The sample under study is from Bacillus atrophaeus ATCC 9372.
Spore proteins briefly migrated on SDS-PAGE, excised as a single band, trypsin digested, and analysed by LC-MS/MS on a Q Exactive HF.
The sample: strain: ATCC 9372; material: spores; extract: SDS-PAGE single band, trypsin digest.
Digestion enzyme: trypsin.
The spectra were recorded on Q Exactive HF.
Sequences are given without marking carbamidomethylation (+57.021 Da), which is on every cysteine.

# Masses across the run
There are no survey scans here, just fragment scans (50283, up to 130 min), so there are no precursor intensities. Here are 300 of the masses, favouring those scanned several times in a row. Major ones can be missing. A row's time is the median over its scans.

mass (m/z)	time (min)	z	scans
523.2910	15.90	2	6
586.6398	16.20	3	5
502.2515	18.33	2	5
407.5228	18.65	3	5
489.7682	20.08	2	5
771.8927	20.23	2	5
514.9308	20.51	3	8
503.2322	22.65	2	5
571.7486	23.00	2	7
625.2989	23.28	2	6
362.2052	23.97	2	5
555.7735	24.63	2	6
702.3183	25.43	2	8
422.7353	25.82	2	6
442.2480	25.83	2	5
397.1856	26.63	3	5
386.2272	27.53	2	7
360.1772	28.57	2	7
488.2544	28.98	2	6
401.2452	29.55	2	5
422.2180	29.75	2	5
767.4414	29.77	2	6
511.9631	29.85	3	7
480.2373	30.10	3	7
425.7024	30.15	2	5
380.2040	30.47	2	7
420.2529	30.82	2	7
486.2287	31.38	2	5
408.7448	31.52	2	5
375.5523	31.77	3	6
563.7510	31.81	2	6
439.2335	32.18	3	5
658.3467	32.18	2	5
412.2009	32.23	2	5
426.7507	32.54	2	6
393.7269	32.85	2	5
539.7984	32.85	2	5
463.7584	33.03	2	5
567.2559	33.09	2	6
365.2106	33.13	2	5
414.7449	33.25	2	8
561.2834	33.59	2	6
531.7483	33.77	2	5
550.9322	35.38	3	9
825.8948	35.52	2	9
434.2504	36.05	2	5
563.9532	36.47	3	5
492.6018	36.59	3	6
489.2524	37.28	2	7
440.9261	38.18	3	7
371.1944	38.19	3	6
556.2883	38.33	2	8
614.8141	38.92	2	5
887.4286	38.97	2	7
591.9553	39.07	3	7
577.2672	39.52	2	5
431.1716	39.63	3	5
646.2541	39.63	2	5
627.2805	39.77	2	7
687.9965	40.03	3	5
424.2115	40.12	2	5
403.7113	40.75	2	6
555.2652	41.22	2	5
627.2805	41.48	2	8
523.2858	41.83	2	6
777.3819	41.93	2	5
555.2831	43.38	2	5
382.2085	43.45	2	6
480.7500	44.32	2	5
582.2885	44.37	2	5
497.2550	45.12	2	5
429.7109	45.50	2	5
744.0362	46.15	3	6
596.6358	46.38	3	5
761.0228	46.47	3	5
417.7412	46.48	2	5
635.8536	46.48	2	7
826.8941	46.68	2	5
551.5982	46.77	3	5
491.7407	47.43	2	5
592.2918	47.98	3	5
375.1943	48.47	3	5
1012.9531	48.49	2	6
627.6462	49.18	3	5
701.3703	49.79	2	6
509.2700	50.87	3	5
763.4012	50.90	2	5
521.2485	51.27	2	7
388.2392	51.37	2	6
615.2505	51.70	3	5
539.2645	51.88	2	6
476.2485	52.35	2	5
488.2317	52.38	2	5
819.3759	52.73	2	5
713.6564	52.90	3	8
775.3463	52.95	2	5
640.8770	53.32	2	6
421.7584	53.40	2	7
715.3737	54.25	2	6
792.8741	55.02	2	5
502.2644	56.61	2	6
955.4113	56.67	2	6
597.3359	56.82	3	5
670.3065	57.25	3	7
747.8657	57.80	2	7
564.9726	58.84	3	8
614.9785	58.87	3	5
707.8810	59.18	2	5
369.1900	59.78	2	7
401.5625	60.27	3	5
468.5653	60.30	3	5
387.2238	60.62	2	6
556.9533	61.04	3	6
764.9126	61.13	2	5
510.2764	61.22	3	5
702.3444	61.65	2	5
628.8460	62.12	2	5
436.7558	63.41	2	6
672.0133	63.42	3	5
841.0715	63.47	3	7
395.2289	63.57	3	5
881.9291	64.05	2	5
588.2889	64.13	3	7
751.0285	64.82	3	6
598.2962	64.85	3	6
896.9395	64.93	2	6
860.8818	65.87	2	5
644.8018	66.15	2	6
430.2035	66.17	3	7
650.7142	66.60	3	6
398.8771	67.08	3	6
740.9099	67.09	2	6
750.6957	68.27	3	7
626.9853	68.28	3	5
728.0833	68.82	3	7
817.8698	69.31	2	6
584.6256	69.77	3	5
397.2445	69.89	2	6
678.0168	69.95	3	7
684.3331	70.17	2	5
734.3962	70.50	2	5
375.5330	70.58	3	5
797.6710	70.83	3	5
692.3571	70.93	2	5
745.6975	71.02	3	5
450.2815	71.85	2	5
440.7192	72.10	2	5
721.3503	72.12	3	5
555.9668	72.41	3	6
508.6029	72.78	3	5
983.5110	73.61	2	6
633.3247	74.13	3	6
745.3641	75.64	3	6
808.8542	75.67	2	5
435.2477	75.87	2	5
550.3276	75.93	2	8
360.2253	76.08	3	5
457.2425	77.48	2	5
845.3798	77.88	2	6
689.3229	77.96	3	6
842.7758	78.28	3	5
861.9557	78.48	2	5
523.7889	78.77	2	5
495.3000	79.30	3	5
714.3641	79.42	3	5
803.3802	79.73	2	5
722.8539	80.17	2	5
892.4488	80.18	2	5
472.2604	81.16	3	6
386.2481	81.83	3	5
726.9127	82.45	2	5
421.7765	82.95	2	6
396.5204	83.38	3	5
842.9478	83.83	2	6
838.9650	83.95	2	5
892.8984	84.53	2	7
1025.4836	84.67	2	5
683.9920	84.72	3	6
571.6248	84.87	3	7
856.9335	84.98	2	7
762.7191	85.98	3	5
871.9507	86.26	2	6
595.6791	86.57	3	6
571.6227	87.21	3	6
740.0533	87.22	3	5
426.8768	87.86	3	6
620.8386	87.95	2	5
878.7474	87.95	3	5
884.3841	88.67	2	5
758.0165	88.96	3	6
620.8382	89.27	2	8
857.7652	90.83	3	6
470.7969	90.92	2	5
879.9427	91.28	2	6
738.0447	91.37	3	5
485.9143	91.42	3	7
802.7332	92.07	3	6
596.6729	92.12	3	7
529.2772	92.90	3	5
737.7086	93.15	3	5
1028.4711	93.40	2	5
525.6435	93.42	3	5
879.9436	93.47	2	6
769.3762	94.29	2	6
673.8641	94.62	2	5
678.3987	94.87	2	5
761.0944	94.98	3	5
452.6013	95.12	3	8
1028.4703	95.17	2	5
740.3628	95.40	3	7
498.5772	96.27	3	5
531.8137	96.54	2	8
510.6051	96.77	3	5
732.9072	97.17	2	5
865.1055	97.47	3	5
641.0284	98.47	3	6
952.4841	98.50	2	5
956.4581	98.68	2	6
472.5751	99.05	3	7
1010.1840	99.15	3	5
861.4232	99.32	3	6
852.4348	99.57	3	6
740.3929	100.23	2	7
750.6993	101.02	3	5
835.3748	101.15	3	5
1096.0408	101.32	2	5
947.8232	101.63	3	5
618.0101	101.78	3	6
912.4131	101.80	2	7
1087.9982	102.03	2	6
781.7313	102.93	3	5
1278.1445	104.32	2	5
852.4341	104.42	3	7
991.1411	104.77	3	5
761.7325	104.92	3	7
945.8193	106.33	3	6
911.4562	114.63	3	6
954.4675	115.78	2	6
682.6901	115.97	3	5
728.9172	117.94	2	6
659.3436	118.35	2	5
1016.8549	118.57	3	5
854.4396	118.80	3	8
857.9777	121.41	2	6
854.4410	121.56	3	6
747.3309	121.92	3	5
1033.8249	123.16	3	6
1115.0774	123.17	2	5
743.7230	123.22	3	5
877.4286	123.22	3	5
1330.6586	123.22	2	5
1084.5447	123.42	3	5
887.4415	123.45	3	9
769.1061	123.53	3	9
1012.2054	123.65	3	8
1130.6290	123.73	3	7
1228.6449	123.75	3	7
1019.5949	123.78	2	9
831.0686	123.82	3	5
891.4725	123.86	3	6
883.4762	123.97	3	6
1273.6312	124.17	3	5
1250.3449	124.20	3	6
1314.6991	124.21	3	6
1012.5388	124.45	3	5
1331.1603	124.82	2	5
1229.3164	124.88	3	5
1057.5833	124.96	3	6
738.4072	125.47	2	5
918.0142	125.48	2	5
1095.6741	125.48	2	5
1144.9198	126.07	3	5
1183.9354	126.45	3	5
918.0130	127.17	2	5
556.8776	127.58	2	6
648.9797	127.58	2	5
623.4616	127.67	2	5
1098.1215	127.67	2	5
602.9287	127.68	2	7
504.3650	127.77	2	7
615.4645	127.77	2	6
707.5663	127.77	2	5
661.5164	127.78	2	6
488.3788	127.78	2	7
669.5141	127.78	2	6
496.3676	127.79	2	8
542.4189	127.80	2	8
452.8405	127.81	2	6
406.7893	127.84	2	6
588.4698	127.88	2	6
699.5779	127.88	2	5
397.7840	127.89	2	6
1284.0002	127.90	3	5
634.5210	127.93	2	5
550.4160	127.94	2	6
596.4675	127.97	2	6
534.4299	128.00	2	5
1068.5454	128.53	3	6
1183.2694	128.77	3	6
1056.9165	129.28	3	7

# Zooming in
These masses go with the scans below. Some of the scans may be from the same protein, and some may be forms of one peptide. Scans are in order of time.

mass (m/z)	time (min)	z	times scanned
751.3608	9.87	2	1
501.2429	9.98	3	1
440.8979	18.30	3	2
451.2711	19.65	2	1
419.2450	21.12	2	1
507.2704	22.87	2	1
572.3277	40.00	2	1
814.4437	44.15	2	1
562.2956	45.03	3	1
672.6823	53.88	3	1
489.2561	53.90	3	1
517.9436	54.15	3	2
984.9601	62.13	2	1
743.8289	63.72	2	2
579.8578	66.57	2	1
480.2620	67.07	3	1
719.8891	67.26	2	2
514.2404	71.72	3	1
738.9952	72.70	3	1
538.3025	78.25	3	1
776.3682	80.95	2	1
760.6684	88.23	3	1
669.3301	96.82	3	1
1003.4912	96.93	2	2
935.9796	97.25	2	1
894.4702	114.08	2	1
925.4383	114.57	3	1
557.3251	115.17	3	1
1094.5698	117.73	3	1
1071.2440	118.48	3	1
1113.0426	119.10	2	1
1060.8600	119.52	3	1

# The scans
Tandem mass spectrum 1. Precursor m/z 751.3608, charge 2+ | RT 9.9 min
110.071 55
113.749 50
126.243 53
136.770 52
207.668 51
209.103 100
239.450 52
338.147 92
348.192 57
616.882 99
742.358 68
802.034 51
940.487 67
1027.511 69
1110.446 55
Fragment assignments:
348.192: y3
940.487: y8
1027.511: y9
209.103: b2
338.147: b3
742.358: p-H2O 2+
110.071: immonium H
Likeliest peptide: AHEHSVENLHNSK
Certainty: 90%

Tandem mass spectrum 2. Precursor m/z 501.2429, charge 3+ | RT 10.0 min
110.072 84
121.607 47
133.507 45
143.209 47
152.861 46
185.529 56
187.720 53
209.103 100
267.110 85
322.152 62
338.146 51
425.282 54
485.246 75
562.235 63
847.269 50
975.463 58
Fragment assignments:
485.246: y4
209.103: b2
338.146: b3
562.235: b5
322.152: b6-H2O 2+
267.110: internal-HE
110.072: immonium H
Likeliest peptide: AHEHSVENLHNSK
Certainty: 90%

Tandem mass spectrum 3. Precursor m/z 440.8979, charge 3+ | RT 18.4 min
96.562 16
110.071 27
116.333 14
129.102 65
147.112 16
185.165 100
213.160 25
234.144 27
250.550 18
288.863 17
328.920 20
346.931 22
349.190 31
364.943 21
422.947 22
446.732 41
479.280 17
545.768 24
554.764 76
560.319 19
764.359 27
Fragment assignments:
147.112: y1
234.144: y2
764.359: y6
446.732: y7 2+
554.764: y9 2+
213.160: b2
129.102: y1-H2O
545.768: y9-H2O 2+
185.165: a2
110.071: immonium H
Likeliest peptide: LVTDKETHYSK
Certainty: 99%

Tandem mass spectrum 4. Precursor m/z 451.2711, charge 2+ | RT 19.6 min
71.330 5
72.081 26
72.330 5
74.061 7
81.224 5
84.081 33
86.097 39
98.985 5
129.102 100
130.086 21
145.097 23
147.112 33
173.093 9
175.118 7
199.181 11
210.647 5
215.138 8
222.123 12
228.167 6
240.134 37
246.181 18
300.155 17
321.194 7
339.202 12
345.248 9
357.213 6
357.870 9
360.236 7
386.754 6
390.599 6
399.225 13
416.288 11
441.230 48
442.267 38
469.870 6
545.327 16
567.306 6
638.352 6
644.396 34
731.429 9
Fragment assignments:
147.112: y1
246.181: y2
345.248: y3
416.288: y4
545.327: y5
644.396: y6
357.213: b3
129.102: y1-H2O
130.086: y1-NH3
240.134: b2-H2O
339.202: b3-H2O
638.352: b6-H2O
442.267: p-H2O 2+
300.155: internal-VEA
399.225: internal-VEAV
72.081: immonium V
84.081: immonium K-NH3
Likeliest peptide: EKVEAVVK
Certainty: 99%

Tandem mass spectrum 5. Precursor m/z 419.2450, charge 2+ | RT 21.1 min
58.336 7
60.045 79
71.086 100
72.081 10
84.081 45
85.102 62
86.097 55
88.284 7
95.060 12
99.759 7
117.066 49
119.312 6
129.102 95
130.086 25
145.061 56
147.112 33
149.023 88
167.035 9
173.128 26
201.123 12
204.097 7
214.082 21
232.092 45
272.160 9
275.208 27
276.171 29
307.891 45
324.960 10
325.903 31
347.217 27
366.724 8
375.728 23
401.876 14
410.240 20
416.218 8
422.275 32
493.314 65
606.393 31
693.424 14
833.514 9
Fragment assignments:
147.112: y1
275.208: y2
422.275: y3
493.314: y4
606.393: y5
693.424: y6
347.217: y6 2+
375.728: y7 2+
145.061: b2
232.092: b3
129.102: y1-H2O
130.086: y1-NH3
366.724: y7-H2O 2+
214.082: b3-H2O
60.045: a1
117.066: a2
204.097: a3
410.240: p-H2O 2+
173.128: internal-SL-CO
201.123: internal-SL
272.160: internal-SLA
276.171: internal-FK
84.081: immonium K-NH3
86.097: immonium L/I
Likeliest peptide: SGSLAFKK
Certainty: 99%

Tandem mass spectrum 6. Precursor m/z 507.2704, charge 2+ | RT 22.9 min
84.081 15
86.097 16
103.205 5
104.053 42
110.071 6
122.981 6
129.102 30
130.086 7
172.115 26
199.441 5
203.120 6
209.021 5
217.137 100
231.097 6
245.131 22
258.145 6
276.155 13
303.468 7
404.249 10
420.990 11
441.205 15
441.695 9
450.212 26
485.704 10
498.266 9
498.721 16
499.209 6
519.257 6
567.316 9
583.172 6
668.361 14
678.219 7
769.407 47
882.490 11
Fragment assignments:
276.155: y2
404.249: y3
567.316: y4
668.361: y5
769.407: y6
882.490: y7
245.131: b2
129.102: y1-H2O
130.086: y1-NH3
258.145: y2-H2O
217.137: a2
498.266: p-H2O 2+
84.081: immonium K-NH3
86.097: immonium L/I
104.053: immonium M
Likeliest peptide: MLTTYKEK
Certainty: 99%

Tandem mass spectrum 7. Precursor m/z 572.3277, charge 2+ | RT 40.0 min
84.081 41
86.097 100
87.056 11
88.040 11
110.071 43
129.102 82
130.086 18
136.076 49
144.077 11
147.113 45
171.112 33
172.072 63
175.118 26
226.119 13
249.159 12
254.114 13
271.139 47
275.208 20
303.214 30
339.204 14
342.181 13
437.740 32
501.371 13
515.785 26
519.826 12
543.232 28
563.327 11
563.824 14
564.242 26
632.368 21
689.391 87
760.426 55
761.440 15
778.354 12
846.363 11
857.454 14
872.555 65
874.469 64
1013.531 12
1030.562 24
Fragment assignments:
175.118: y1
303.214: y2
632.368: y5
689.391: y6
760.426: y7
874.469: y8
437.740: y8 2+
1030.562: y10
515.785: y10 2+
171.112: b2
857.454: y8-NH3
1013.531: y10-NH3
563.327: p-H2O 2+
271.139: internal-GVN
84.081: immonium K-NH3
86.097: immonium L/I
87.056: immonium N
563.824: p-H2O 2+ isotope
Likeliest peptide: IGVNAGSLEKR
Certainty: 99%

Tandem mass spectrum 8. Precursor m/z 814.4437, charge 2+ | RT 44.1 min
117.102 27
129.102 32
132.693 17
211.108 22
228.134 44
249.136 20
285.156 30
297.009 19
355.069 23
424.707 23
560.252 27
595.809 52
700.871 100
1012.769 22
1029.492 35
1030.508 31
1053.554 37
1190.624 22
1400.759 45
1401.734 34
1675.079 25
Fragment assignments:
1053.554: y9
1190.624: y10
595.809: y10 2+
1400.759: y12
700.871: y12 2+
228.134: b2
129.102: y1-H2O
211.108: b2-NH3
Likeliest peptide: VQPLHSTSLFENKK
Certainty: 60%

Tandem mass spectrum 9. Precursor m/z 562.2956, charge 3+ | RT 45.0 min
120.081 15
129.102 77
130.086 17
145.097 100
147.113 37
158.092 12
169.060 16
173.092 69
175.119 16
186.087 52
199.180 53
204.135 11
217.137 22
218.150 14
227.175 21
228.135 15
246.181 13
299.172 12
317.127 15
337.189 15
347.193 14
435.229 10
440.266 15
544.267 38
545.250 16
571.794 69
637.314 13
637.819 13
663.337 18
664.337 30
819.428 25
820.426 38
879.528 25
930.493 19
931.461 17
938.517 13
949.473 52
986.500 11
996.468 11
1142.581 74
Fragment assignments:
147.113: y1
347.193: y3
930.493: y8
1142.581: y10
571.794: y10 2+
637.314: y11 2+
227.175: b2
129.102: y1-H2O
130.086: y1-NH3
199.180: a2
299.172: internal-LNA
317.127: internal-NAM
637.819: y11 2+ isotope
Likeliest peptide: ILNAMPDNQNVKAEK
Certainty: 90%

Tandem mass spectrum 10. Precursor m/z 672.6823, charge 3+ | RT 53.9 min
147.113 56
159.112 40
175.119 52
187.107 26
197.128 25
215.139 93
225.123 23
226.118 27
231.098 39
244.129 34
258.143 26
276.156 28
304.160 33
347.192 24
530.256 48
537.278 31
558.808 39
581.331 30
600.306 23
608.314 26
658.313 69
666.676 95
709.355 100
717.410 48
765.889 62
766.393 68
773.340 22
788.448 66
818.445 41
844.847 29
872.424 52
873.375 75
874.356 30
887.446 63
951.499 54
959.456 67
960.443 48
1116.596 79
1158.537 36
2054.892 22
Fragment assignments:
147.113: y1
276.156: y2
347.192: y3
717.410: y6
788.448: y7
951.499: y8
709.355: y12 2+
765.889: y13 2+
887.446: y15 2+
258.143: y2-H2O
600.306: y10-H2O 2+
225.123: b2-H2O
581.331: b5-H2O
215.139: a2
666.676: p-H2O 3+
244.129: internal-DK
766.393: y13 2+ isotope
Likeliest peptide: EIDKLAEEHYAKLEAEK
Certainty: 99%

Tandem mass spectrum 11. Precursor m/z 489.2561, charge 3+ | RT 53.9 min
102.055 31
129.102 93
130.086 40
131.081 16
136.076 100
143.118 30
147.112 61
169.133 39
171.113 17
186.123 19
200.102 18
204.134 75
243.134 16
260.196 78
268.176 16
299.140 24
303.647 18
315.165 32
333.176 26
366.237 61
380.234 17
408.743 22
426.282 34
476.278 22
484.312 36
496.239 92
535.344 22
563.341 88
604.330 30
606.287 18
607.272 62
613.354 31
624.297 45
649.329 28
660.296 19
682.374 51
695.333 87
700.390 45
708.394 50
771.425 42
Fragment assignments:
147.112: y1
204.134: y2
333.176: y3
496.239: y4
624.297: y5
695.333: y6
484.312: b4
613.354: b5
700.390: b6
771.425: b7
129.102: y1-H2O
130.086: y1-NH3
186.123: y2-H2O
315.165: y3-H2O
606.287: y5-H2O
607.272: y5-NH3
303.647: y5-H2O 2+
682.374: b6-H2O
200.102: internal-AQ
243.134: internal-LE
102.055: immonium E
136.076: immonium Y
Likeliest peptide: KLELESAAQYEGK
Certainty: 99%

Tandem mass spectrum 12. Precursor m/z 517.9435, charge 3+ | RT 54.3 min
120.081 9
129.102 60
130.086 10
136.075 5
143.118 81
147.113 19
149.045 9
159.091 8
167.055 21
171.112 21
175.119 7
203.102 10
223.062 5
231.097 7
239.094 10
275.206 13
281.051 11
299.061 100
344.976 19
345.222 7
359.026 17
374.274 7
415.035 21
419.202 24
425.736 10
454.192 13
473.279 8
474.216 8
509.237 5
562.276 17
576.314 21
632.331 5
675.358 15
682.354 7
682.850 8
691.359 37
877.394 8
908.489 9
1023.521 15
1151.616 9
Fragment assignments:
147.113: y1
275.206: y2
374.274: y3
908.489: y7
1023.521: y8
1151.616: y9
576.314: y9 2+
691.359: y11 2+
171.112: b2
129.102: y1-H2O
130.086: y1-NH3
682.354: y11-H2O 2+
682.850: y11-NH3 2+
143.118: a2
203.102: internal-TE-CO
231.097: internal-TE
474.216: internal-TEKD
120.081: immonium F
159.091: immonium W
Likeliest peptide: AVTEKDFNSWVKK
Certainty: 99%

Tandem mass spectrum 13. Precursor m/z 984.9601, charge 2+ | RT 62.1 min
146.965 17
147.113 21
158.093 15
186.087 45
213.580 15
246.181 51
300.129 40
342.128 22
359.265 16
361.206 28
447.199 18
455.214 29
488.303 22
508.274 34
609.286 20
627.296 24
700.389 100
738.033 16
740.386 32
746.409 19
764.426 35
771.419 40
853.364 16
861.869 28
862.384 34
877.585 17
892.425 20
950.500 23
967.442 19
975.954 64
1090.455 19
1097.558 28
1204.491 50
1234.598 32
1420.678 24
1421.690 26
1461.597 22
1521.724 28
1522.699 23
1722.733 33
Fragment assignments:
147.113: y1
246.181: y2
361.206: y3
508.274: y4
764.426: y6
950.500: y8
1097.558: y9
1234.598: y10
1420.678: y12
1521.724: y13
186.087: b2
300.129: b3
447.199: b4
1204.491: b11
1722.733: b15
861.869: b15 2+
746.409: y6-H2O
853.364: b8-H2O
158.093: a2
975.954: p-NH3 2+
1421.690: y12 isotope
Likeliest peptide: NANFTGEHFADQKFDVK at M+1
Certainty: 90%

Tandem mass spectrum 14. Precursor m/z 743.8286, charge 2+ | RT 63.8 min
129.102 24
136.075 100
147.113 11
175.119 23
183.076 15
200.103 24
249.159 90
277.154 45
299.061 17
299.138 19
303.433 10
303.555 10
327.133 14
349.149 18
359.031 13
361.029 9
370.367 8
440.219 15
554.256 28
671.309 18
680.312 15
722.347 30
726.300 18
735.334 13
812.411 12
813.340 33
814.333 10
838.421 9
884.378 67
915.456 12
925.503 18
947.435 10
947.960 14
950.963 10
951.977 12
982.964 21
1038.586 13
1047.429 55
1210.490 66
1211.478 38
Fragment assignments:
175.119: y1
554.256: y4
726.300: y6
813.340: y7
884.378: y8
1047.429: y9
1210.490: y10
277.154: b2
440.219: b3
249.159: a2
299.138: internal-YY-CO
327.133: internal-YY
136.075: immonium Y
Likeliest peptide: YIYYASGDSYER
Certainty: 99%

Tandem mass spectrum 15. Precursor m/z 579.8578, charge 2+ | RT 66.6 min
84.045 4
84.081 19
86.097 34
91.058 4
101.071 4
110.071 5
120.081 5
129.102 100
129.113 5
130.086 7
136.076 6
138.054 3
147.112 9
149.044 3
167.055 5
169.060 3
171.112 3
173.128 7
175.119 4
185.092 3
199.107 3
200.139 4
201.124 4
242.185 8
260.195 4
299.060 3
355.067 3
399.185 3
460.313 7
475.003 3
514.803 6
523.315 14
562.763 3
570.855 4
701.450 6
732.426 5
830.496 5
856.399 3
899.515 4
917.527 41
Fragment assignments:
147.112: y1
260.195: y2
460.313: y4
701.450: y6
830.496: y7
917.527: y8
523.315: y9 2+
242.185: b2
899.515: b8
129.102: y1-H2O
130.086: y1-NH3
514.803: y9-NH3 2+
570.855: p-H2O 2+
173.128: internal-SL-CO
201.124: internal-SL
84.045: immonium E-H2O
84.081: immonium K-NH3
86.097: immonium L/I
101.071: immonium Q
Likeliest peptide: IKSELQSLLK
Certainty: 99%

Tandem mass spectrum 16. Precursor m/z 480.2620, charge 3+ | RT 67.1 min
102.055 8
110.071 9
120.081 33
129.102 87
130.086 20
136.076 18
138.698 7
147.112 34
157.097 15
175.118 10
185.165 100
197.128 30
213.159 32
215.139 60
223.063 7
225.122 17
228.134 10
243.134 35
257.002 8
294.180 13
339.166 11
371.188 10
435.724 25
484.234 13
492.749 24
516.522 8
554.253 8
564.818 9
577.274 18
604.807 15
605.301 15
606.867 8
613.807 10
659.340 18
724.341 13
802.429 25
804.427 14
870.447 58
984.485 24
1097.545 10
Fragment assignments:
147.112: y1
294.180: y2
197.128: y3 2+
659.340: y5
870.447: y7
435.724: y7 2+
984.485: y8
492.749: y8 2+
613.807: y10 2+
213.159: b2
129.102: y1-H2O
130.086: y1-NH3
484.234: y8-NH3 2+
604.807: y10-H2O 2+
605.301: y10-NH3 2+
185.165: a2
215.139: internal-LE-CO
225.122: internal-LE-H2O
228.134: internal-IN
243.134: internal-LE
577.274: internal-PNHEV
724.341: internal-PNHEVF
102.055: immonium E
110.071: immonium H
120.081: immonium F
Likeliest peptide: VLEINPNHEVFK
Certainty: 99%

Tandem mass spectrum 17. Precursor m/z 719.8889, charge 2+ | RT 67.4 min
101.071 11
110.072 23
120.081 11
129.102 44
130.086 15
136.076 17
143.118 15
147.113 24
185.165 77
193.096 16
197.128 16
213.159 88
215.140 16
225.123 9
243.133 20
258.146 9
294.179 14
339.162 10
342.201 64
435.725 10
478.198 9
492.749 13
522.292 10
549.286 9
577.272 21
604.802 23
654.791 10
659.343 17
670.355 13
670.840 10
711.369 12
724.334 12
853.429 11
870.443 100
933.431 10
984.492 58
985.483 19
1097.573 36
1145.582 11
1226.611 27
The same neutral mass as scan 16, in a different charge state and at about the same time. Shared peaks include that scan's b2, y1, y2, y5, y7, y7 2+, y8 and y8 2+.
Fragment assignments:
147.113: y1
294.179: y2
522.292: y4
659.343: y5
870.443: y7
435.725: y7 2+
984.492: y8
492.749: y8 2+
1097.573: y9
549.286: y9 2+
1226.611: y10
670.355: y11 2+
213.159: b2
342.201: b3
1145.582: b10
129.102: y1-H2O
130.086: y1-NH3
853.429: y7-NH3
604.802: y10-H2O 2+
185.165: a2
711.369: p-NH3 2+
215.140: internal-LE-CO
225.123: internal-LE-H2O
243.133: internal-LE
577.272: internal-PNHEV
724.334: internal-PNHEVF
110.072: immonium H
120.081: immonium F
Likeliest peptide: VLEINPNHEVFK
Certainty: 99%

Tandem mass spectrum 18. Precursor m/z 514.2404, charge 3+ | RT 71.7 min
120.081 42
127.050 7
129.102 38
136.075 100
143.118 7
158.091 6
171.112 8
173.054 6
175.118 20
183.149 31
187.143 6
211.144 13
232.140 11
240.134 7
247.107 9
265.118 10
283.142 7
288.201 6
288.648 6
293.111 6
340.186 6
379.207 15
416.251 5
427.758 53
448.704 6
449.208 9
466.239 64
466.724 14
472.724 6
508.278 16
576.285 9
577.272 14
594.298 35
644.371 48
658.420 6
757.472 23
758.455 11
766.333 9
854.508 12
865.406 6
Fragment assignments:
175.118: y1
232.140: y2
379.207: y3
466.239: y4
594.298: y5
158.091: y1-NH3
449.208: y4-NH3
576.285: y5-H2O
577.272: y5-NH3
288.648: y5-H2O 2+
240.134: b2-H2O
766.333: b6-H2O
265.118: internal-YE-CO
293.111: internal-YE
120.081: immonium F
136.075: immonium Y
Likeliest peptide: EKYESFYQSFGR
Certainty: 90%

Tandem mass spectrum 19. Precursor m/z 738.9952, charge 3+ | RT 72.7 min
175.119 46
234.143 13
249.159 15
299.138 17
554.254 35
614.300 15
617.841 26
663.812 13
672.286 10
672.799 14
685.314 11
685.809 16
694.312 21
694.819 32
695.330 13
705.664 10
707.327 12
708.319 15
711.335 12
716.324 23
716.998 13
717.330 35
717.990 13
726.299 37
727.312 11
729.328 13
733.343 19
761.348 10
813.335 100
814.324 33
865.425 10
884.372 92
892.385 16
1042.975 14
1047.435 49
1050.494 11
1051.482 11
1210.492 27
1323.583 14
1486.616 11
Relative to scan 14, the neutral mass is about 728.32 Da heavier. Recurring here: that scan's y1, y4, y6, y7, y8, y9 and y10.
Fragment assignments:
175.119: y1
554.254: y4
726.299: y6
813.335: y7
884.372: y8
1047.435: y9
1210.492: y10
1323.583: y11
729.328: b6
892.385: b7
761.348: internal-PEDQKY
Likeliest peptide: MPEDQKYIYYASGDSYER
Certainty: 99%

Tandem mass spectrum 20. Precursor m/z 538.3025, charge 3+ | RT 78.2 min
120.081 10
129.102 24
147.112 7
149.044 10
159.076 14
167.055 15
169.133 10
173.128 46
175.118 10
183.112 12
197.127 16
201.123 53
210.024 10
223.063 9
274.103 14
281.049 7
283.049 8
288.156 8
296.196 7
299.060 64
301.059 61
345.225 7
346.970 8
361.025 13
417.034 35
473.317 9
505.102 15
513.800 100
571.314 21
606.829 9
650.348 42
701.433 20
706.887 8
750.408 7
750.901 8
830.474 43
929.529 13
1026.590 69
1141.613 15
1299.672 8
Fragment assignments:
175.118: y1
345.225: y3
473.317: y4
701.433: y6
830.474: y7
929.529: y8
1026.590: y9
513.800: y9 2+
1141.613: y10
571.314: y10 2+
606.829: y11 2+
1299.672: y12
650.348: y12 2+
706.887: y13 2+
750.408: y14 2+
201.123: b2
183.112: b2-H2O
296.196: b3-H2O
173.128: a2
159.076: internal-SA
169.133: internal-PV-CO
197.127: internal-PV
274.103: internal-SAD
288.156: internal-SLS
Likeliest peptide: ISLSADPVEEVKVAR
Certainty: 99%

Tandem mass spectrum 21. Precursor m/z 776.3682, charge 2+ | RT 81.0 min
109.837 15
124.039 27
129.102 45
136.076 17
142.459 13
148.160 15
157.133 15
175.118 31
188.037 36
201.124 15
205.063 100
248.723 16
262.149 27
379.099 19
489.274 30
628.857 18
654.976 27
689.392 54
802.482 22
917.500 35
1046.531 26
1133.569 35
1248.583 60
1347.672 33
Fragment assignments:
175.118: y1
262.149: y2
489.274: y4
689.392: y6
802.482: y7
917.500: y8
1046.531: y9
1133.569: y10
1248.583: y11
1347.672: y12
205.063: b2
201.124: internal-LS
Likeliest peptide: GM(+15.99)VDSEDLSLNISR
Certainty: 99%

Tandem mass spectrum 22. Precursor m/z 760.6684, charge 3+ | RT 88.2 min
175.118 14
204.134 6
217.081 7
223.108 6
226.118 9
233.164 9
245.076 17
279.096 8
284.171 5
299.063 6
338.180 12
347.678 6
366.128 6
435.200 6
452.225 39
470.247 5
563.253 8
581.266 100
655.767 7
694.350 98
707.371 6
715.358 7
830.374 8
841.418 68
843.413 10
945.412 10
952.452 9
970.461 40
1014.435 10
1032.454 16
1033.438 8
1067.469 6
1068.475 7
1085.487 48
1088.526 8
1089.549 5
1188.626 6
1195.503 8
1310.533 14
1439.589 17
Fragment assignments:
175.118: y1
338.180: y2
452.225: y3
581.266: y4
694.350: y5
347.678: y5 2+
841.418: y6
970.461: y7
1085.487: y8
715.358: b6
945.412: b8
1032.454: b9
1195.503: b10
1310.533: b11
655.767: b11 2+
1439.589: b12
435.200: y3-NH3
563.253: y4-H2O
952.452: y7-H2O
1067.469: y8-H2O
1014.435: b9-H2O
217.081: internal-ED-CO
245.076: internal-ED
279.096: internal-YD
366.128: internal-DSY
1068.475: y8-H2O isotope
Likeliest peptide: IKENTEDDSYDEFLENYR
Certainty: 99%

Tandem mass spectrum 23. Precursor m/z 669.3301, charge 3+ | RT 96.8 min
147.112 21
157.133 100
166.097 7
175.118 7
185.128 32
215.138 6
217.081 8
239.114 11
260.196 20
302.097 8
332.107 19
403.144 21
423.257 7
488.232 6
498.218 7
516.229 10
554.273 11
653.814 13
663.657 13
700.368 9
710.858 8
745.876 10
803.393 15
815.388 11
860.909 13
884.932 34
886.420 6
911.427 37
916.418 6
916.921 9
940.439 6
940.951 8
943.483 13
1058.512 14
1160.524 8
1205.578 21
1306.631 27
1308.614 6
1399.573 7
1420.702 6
Fragment assignments:
147.112: y1
260.196: y2
423.257: y3
700.368: y5
815.388: y6
943.483: y7
1058.512: y8
1205.578: y9
745.876: y12 2+
803.393: y13 2+
860.909: y14 2+
911.427: y15 2+
185.128: b2
516.229: b5
1306.631: b12
653.814: b12 2+
498.218: b5-H2O
157.133: a2
488.232: a5
663.657: p-NH3 3+
215.138: internal-LT
217.081: internal-TD
302.097: internal-DDA
332.107: internal-TDD
403.144: internal-TDDA
Likeliest peptide: ALTDDALTFDKDNYYIK
Certainty: 99%

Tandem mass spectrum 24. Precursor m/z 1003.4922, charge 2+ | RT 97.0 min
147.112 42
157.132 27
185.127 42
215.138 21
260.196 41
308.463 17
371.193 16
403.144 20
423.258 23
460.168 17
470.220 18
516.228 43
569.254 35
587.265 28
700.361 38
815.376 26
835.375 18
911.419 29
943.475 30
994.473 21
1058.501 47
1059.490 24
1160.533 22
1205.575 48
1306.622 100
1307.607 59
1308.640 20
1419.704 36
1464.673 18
Same neutral mass as scan 23, in a different charge state and at about the same time. The peaks in common include scan 23's y1, y2, y3, y6, y7, y8, y9 and y15 2+.
Fragment assignments:
147.112: y1
260.196: y2
423.258: y3
815.376: y6
943.475: y7
1058.501: y8
1205.575: y9
1419.704: y11
911.419: y15 2+
185.127: b2
516.228: b5
587.265: b6
1306.622: b12
569.254: b6-H2O
157.132: a2
994.473: p-H2O 2+
215.138: internal-LT
403.144: internal-TDDA
Likeliest peptide: ALTDDALTFDKDNYYIK
Certainty: 99%

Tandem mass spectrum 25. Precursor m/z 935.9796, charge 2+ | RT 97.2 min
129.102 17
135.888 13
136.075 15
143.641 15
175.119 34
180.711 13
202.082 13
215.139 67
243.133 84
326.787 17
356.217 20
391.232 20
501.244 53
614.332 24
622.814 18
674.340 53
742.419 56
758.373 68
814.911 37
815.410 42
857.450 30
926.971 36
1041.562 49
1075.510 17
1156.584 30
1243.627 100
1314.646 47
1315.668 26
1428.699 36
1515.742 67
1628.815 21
Fragment assignments:
175.119: y1
501.244: y3
614.332: y4
742.419: y5
857.450: y6
1041.562: y8
1156.584: y9
1243.627: y10
1314.646: y11
1428.699: y12
1515.742: y13
758.373: y13 2+
1628.815: y14
814.911: y14 2+
243.133: b2
356.217: b3
215.139: a2
926.971: p-H2O 2+
202.082: internal-SN
136.075: immonium Y
815.410: y14 2+ isotope
Likeliest peptide: ELISNASDAIDKIYYR
Certainty: 99%

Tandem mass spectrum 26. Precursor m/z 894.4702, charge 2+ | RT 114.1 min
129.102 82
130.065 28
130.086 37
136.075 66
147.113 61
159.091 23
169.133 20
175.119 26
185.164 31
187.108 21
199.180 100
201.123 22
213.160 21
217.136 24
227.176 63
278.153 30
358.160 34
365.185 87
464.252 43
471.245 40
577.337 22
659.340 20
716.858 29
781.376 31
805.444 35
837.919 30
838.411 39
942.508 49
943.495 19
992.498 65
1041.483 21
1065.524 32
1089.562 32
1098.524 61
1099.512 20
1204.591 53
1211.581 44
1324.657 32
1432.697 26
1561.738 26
Fragment assignments:
147.113: y1
278.153: y2
365.185: y3
464.252: y4
577.337: y5
805.444: y7
942.508: y8
1089.562: y9
1204.591: y10
659.340: y11 2+
1432.697: y12
716.858: y12 2+
1561.738: y13
781.376: y13 2+
837.919: y14 2+
227.176: b2
471.245: b4
1098.524: b9
1211.581: b10
1324.657: b11
129.102: y1-H2O
130.086: y1-NH3
199.180: a2
185.164: internal-IV-CO
187.108: internal-VS
213.160: internal-IV
358.160: internal-LED
Likeliest peptide: ILEDLDFHDIIVSMK
Certainty: 99%

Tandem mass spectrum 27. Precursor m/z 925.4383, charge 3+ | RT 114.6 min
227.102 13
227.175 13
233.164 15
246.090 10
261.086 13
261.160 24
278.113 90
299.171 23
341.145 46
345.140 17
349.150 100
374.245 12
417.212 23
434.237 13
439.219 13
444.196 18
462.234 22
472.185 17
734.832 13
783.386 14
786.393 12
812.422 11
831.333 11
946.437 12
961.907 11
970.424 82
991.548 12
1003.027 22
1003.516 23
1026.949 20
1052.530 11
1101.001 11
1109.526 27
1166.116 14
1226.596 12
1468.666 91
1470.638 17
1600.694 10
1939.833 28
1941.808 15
Fragment assignments:
439.219: y3
783.386: y6
946.437: y7
1109.526: y8
1468.666: y11
734.832: y11 2+
1939.833: y15
970.424: y15 2+
278.113: b2
349.150: b3
462.234: b4
961.907: y15-NH3 2+
261.086: b2-NH3
434.237: a4
227.102: internal-PE
227.175: internal-IL
233.164: internal-LF-CO
246.090: internal-NM
261.160: internal-LF
299.171: internal-NAI
341.145: internal-PEN
374.245: internal-ILF
472.185: internal-PENM
Likeliest peptide: YNAILFIPENMPFDYYSKEYEK
Certainty: 90%

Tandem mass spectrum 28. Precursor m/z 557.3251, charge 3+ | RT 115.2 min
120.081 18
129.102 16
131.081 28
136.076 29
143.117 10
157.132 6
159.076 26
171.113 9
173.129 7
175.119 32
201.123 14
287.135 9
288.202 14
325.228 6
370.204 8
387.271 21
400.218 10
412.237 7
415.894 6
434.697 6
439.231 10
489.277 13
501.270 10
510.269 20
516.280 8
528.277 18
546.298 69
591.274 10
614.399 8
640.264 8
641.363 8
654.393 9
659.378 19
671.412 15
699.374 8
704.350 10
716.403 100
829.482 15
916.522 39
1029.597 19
Fragment assignments:
175.119: y1
489.277: y4
546.298: y5
659.378: y6
716.403: y7
829.482: y8
916.522: y9
1029.597: y10
159.076: b2
287.135: b4
400.218: b5
528.277: b7
641.363: b8
699.374: y7-NH3
439.231: b6-H2O
510.269: b7-H2O
131.081: a2
143.117: internal-GL-CO
171.113: internal-GL
173.129: internal-LS-CO
201.123: internal-LS
Likeliest peptide: SAAGLGAILSLGIGNTVR
Certainty: 99%

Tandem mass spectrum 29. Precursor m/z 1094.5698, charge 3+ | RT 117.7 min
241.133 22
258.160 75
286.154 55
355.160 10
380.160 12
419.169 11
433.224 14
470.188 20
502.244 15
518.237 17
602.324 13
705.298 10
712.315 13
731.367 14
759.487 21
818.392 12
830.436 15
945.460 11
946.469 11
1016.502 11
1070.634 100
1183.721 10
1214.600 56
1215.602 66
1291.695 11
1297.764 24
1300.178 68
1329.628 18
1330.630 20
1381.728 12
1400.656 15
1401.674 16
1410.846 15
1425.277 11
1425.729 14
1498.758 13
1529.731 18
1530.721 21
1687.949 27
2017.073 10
Fragment assignments:
759.487: y6
1070.634: y9
1183.721: y10
1297.764: y11
1410.846: y12
1687.949: y14
1300.178: y22 2+
1381.728: y23 2+
1498.758: y25 2+
286.154: b2
433.224: b3
502.244: b4-H2O
258.160: a2
355.160: internal-PEQ
470.188: internal-PEQD
712.315: internal-PEQDIE
Likeliest peptide: WVFSYPEQDIETVNYLNIPVDRPVLFK
Certainty: 90%
Another precursor seems to contribute: SPYEEVLKEAQSLGFAEADPTADVEGLDAAR, charge 3, m/z 1093.53; its peaks: y6 602.324, y7 731.367, b7 818.392, y8 830.436, y9 945.460, y10 1016.502, y12 1214.600, y13 1329.628, y14 1400.656

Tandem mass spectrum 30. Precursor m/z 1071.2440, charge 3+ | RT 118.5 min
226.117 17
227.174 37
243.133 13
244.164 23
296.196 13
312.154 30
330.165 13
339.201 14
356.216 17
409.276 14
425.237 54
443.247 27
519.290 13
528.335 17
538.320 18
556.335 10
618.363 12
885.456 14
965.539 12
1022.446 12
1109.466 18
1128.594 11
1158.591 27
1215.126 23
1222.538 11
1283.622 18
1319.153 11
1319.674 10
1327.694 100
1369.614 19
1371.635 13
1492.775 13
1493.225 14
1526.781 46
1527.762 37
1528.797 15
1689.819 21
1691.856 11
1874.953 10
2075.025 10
Fragment assignments:
244.164: y2
519.290: y5
618.363: y6
1526.781: y13
1158.591: y21 2+
1215.126: y22 2+
1327.694: y24 2+
227.174: b2
356.216: b3
443.247: b4
556.335: b5
425.237: b4-H2O
538.320: b5-H2O
528.335: a5
226.117: internal-PQ
243.133: internal-IE
312.154: internal-IES-H2O
330.165: internal-IES
339.201: internal-LPQ
Likeliest peptide: IIESLPQLGGQLSALYPEKYIYDVAGFPK at M+2
Certainty: 90%

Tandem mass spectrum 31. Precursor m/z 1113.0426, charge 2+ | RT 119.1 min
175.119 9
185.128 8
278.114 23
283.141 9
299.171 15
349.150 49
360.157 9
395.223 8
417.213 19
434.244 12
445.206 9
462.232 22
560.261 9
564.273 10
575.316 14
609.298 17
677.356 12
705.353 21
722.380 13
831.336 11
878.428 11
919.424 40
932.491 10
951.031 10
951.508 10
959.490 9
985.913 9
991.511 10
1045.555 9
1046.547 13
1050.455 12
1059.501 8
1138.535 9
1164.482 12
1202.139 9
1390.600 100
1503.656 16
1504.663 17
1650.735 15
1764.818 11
Relative to scan 27, this peptide measures about 549.22 Da lighter. The peaks in common include scan 27's b2, b3 and b4. Moved by the same mass: scan 27's y11 to 919.424 (y7 here), y15 to 1390.600 (y11 here).
Fragment assignments:
560.261: y4
919.424: y7
1050.455: y8
1164.482: y9
1390.600: y11
1503.656: y12
1650.735: y13
278.114: b2
349.150: b3
462.232: b4
575.316: b5
722.380: b6
445.206: b4-NH3
705.353: b6-NH3
185.128: internal-AI
299.171: internal-NAI
1504.663: y12 isotope
Likeliest peptide: YNAILFIPENMPFDYYSK
Certainty: 90%

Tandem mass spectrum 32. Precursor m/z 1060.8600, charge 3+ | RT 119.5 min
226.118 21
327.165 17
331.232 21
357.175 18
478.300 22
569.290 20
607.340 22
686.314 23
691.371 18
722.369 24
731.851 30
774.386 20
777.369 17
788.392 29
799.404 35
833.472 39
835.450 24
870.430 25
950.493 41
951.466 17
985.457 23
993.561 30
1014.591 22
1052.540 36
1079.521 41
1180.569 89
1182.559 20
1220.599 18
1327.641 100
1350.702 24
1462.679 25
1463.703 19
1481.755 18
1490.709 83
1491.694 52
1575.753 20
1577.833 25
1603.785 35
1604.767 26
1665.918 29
Fragment assignments:
331.232: y3
478.300: y4
607.340: y5
722.369: y6
835.450: y7
950.493: y8
1079.521: y9
1180.569: y10
1327.641: y11
1490.709: y12
1603.785: y13
569.290: b5
799.404: b7
870.430: b8
985.457: b9
1462.679: b13
731.851: b13 2+
1575.753: b14
788.392: b14 2+
1220.599: b21-NH3 2+
226.118: internal-PQ
327.165: internal-PQT
686.314: internal-PQTEMV
Likeliest peptide: LPQTEMVADKGYEILYFTEDIDEFAIK at M+2
Certainty: 99%

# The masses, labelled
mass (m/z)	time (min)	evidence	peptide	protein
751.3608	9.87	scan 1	AHEHSVENLHNSK	Ferredoxin--NADP reductase (A0ABM5M0M2)
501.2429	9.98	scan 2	AHEHSVENLHNSK	Ferredoxin--NADP reductase (A0ABM5M0M2)
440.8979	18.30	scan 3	LVTDKETHYSK	Ferredoxin--NADP reductase (A0ABM5M0M2)
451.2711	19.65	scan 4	EKVEAVVK	ispG
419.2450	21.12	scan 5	SGSLAFKK	htpG
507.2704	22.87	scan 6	MLTTYKEK	htpG
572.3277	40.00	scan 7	IGVNAGSLEKR	ispG
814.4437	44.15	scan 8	VQPLHSTSLFENKK (uncertain)	Ferredoxin--NADP reductase (A0ABM5M0M2), if the peptide is right
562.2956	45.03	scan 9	ILNAMPDNQNVKAEK	htpG
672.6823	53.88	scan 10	EIDKLAEEHYAKLEAEK	ispG
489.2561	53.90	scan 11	KLELESAAQYEGK	Ferredoxin--NADP reductase (A0ABM5M0M2)
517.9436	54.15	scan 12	AVTEKDFNSWVKK	Quinol oxidase subunit 2 (A0ABM5M2A7)
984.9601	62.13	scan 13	NANFTGEHFADQKFDVK at M+1	Quinol oxidase subunit 2 (A0ABM5M2A7)
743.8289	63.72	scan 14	YIYYASGDSYER	htpG
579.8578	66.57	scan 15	IKSELQSLLK	htpG
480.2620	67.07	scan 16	VLEINPNHEVFK	htpG
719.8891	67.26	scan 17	VLEINPNHEVFK	htpG
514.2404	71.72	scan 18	EKYESFYQSFGR	htpG
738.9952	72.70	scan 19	MPEDQKYIYYASGDSYER	htpG
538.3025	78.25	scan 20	ISLSADPVEEVKVAR	ispG
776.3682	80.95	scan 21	GM(+15.99)VDSEDLSLNISR	htpG
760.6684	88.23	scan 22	IKENTEDDSYDEFLENYR	htpG
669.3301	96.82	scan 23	ALTDDALTFDKDNYYIK	htpG
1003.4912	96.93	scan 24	ALTDDALTFDKDNYYIK	htpG
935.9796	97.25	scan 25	ELISNASDAIDKIYYR	htpG
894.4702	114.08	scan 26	ILEDLDFHDIIVSMK	ispG
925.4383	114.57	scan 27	YNAILFIPENMPFDYYSKEYEK	htpG
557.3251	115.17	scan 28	SAAGLGAILSLGIGNTVR	ispG
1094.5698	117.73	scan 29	WVFSYPEQDIETVNYLNIPVDRPVLFK	Quinol oxidase subunit 2 (A0ABM5M2A7)
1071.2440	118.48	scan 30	IIESLPQLGGQLSALYPEKYIYDVAGFPK at M+2	Ferredoxin--NADP reductase (A0ABM5M0M2)
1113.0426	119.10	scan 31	YNAILFIPENMPFDYYSK	htpG
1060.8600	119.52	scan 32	LPQTEMVADKGYEILYFTEDIDEFAIK at M+2	htpG

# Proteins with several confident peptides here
- Scans 1, 2, 3, 11 and 30: 4 peptides of Ferredoxin--NADP reductase (BATR1942_13885, A0ABM5M0M2). These scans cover residues 35-63, 103-113, 128-140 and 191-203 of its 333 residues. Scan 8 may belong here too.
- Scans 4, 7, 10, 20, 26 and 28: 6 peptides of 4-hydroxy-3-methylbut-2-en-1-yl diphosphate synthase (flavodoxin) (ispG, A0ABM5LZ20). These scans cover residues 114-121, 132-142, 165-179, 218-250 and 349-365 of its 370 residues.
- Scans 5, 6, 9, 14, 15, 16, 17, 18, 19, 21, 22, 23, 24, 25, 27, 31 and 32: 15 peptides of Chaperone protein HtpG (htpG, A0ABN3ZK14). These scans cover residues 31-63, 97-104, 173-190, 279-300, 328-341, 361-370, 374-385, 426-443, 447-481 and 553-579 of its 626 residues.
- Scans 12, 13 and 29: 3 peptides of Quinol oxidase subunit 2 (BATR1942_17005, A0ABM5M2A7). These scans cover residues 139-165 and 208-237 of its 318 residues.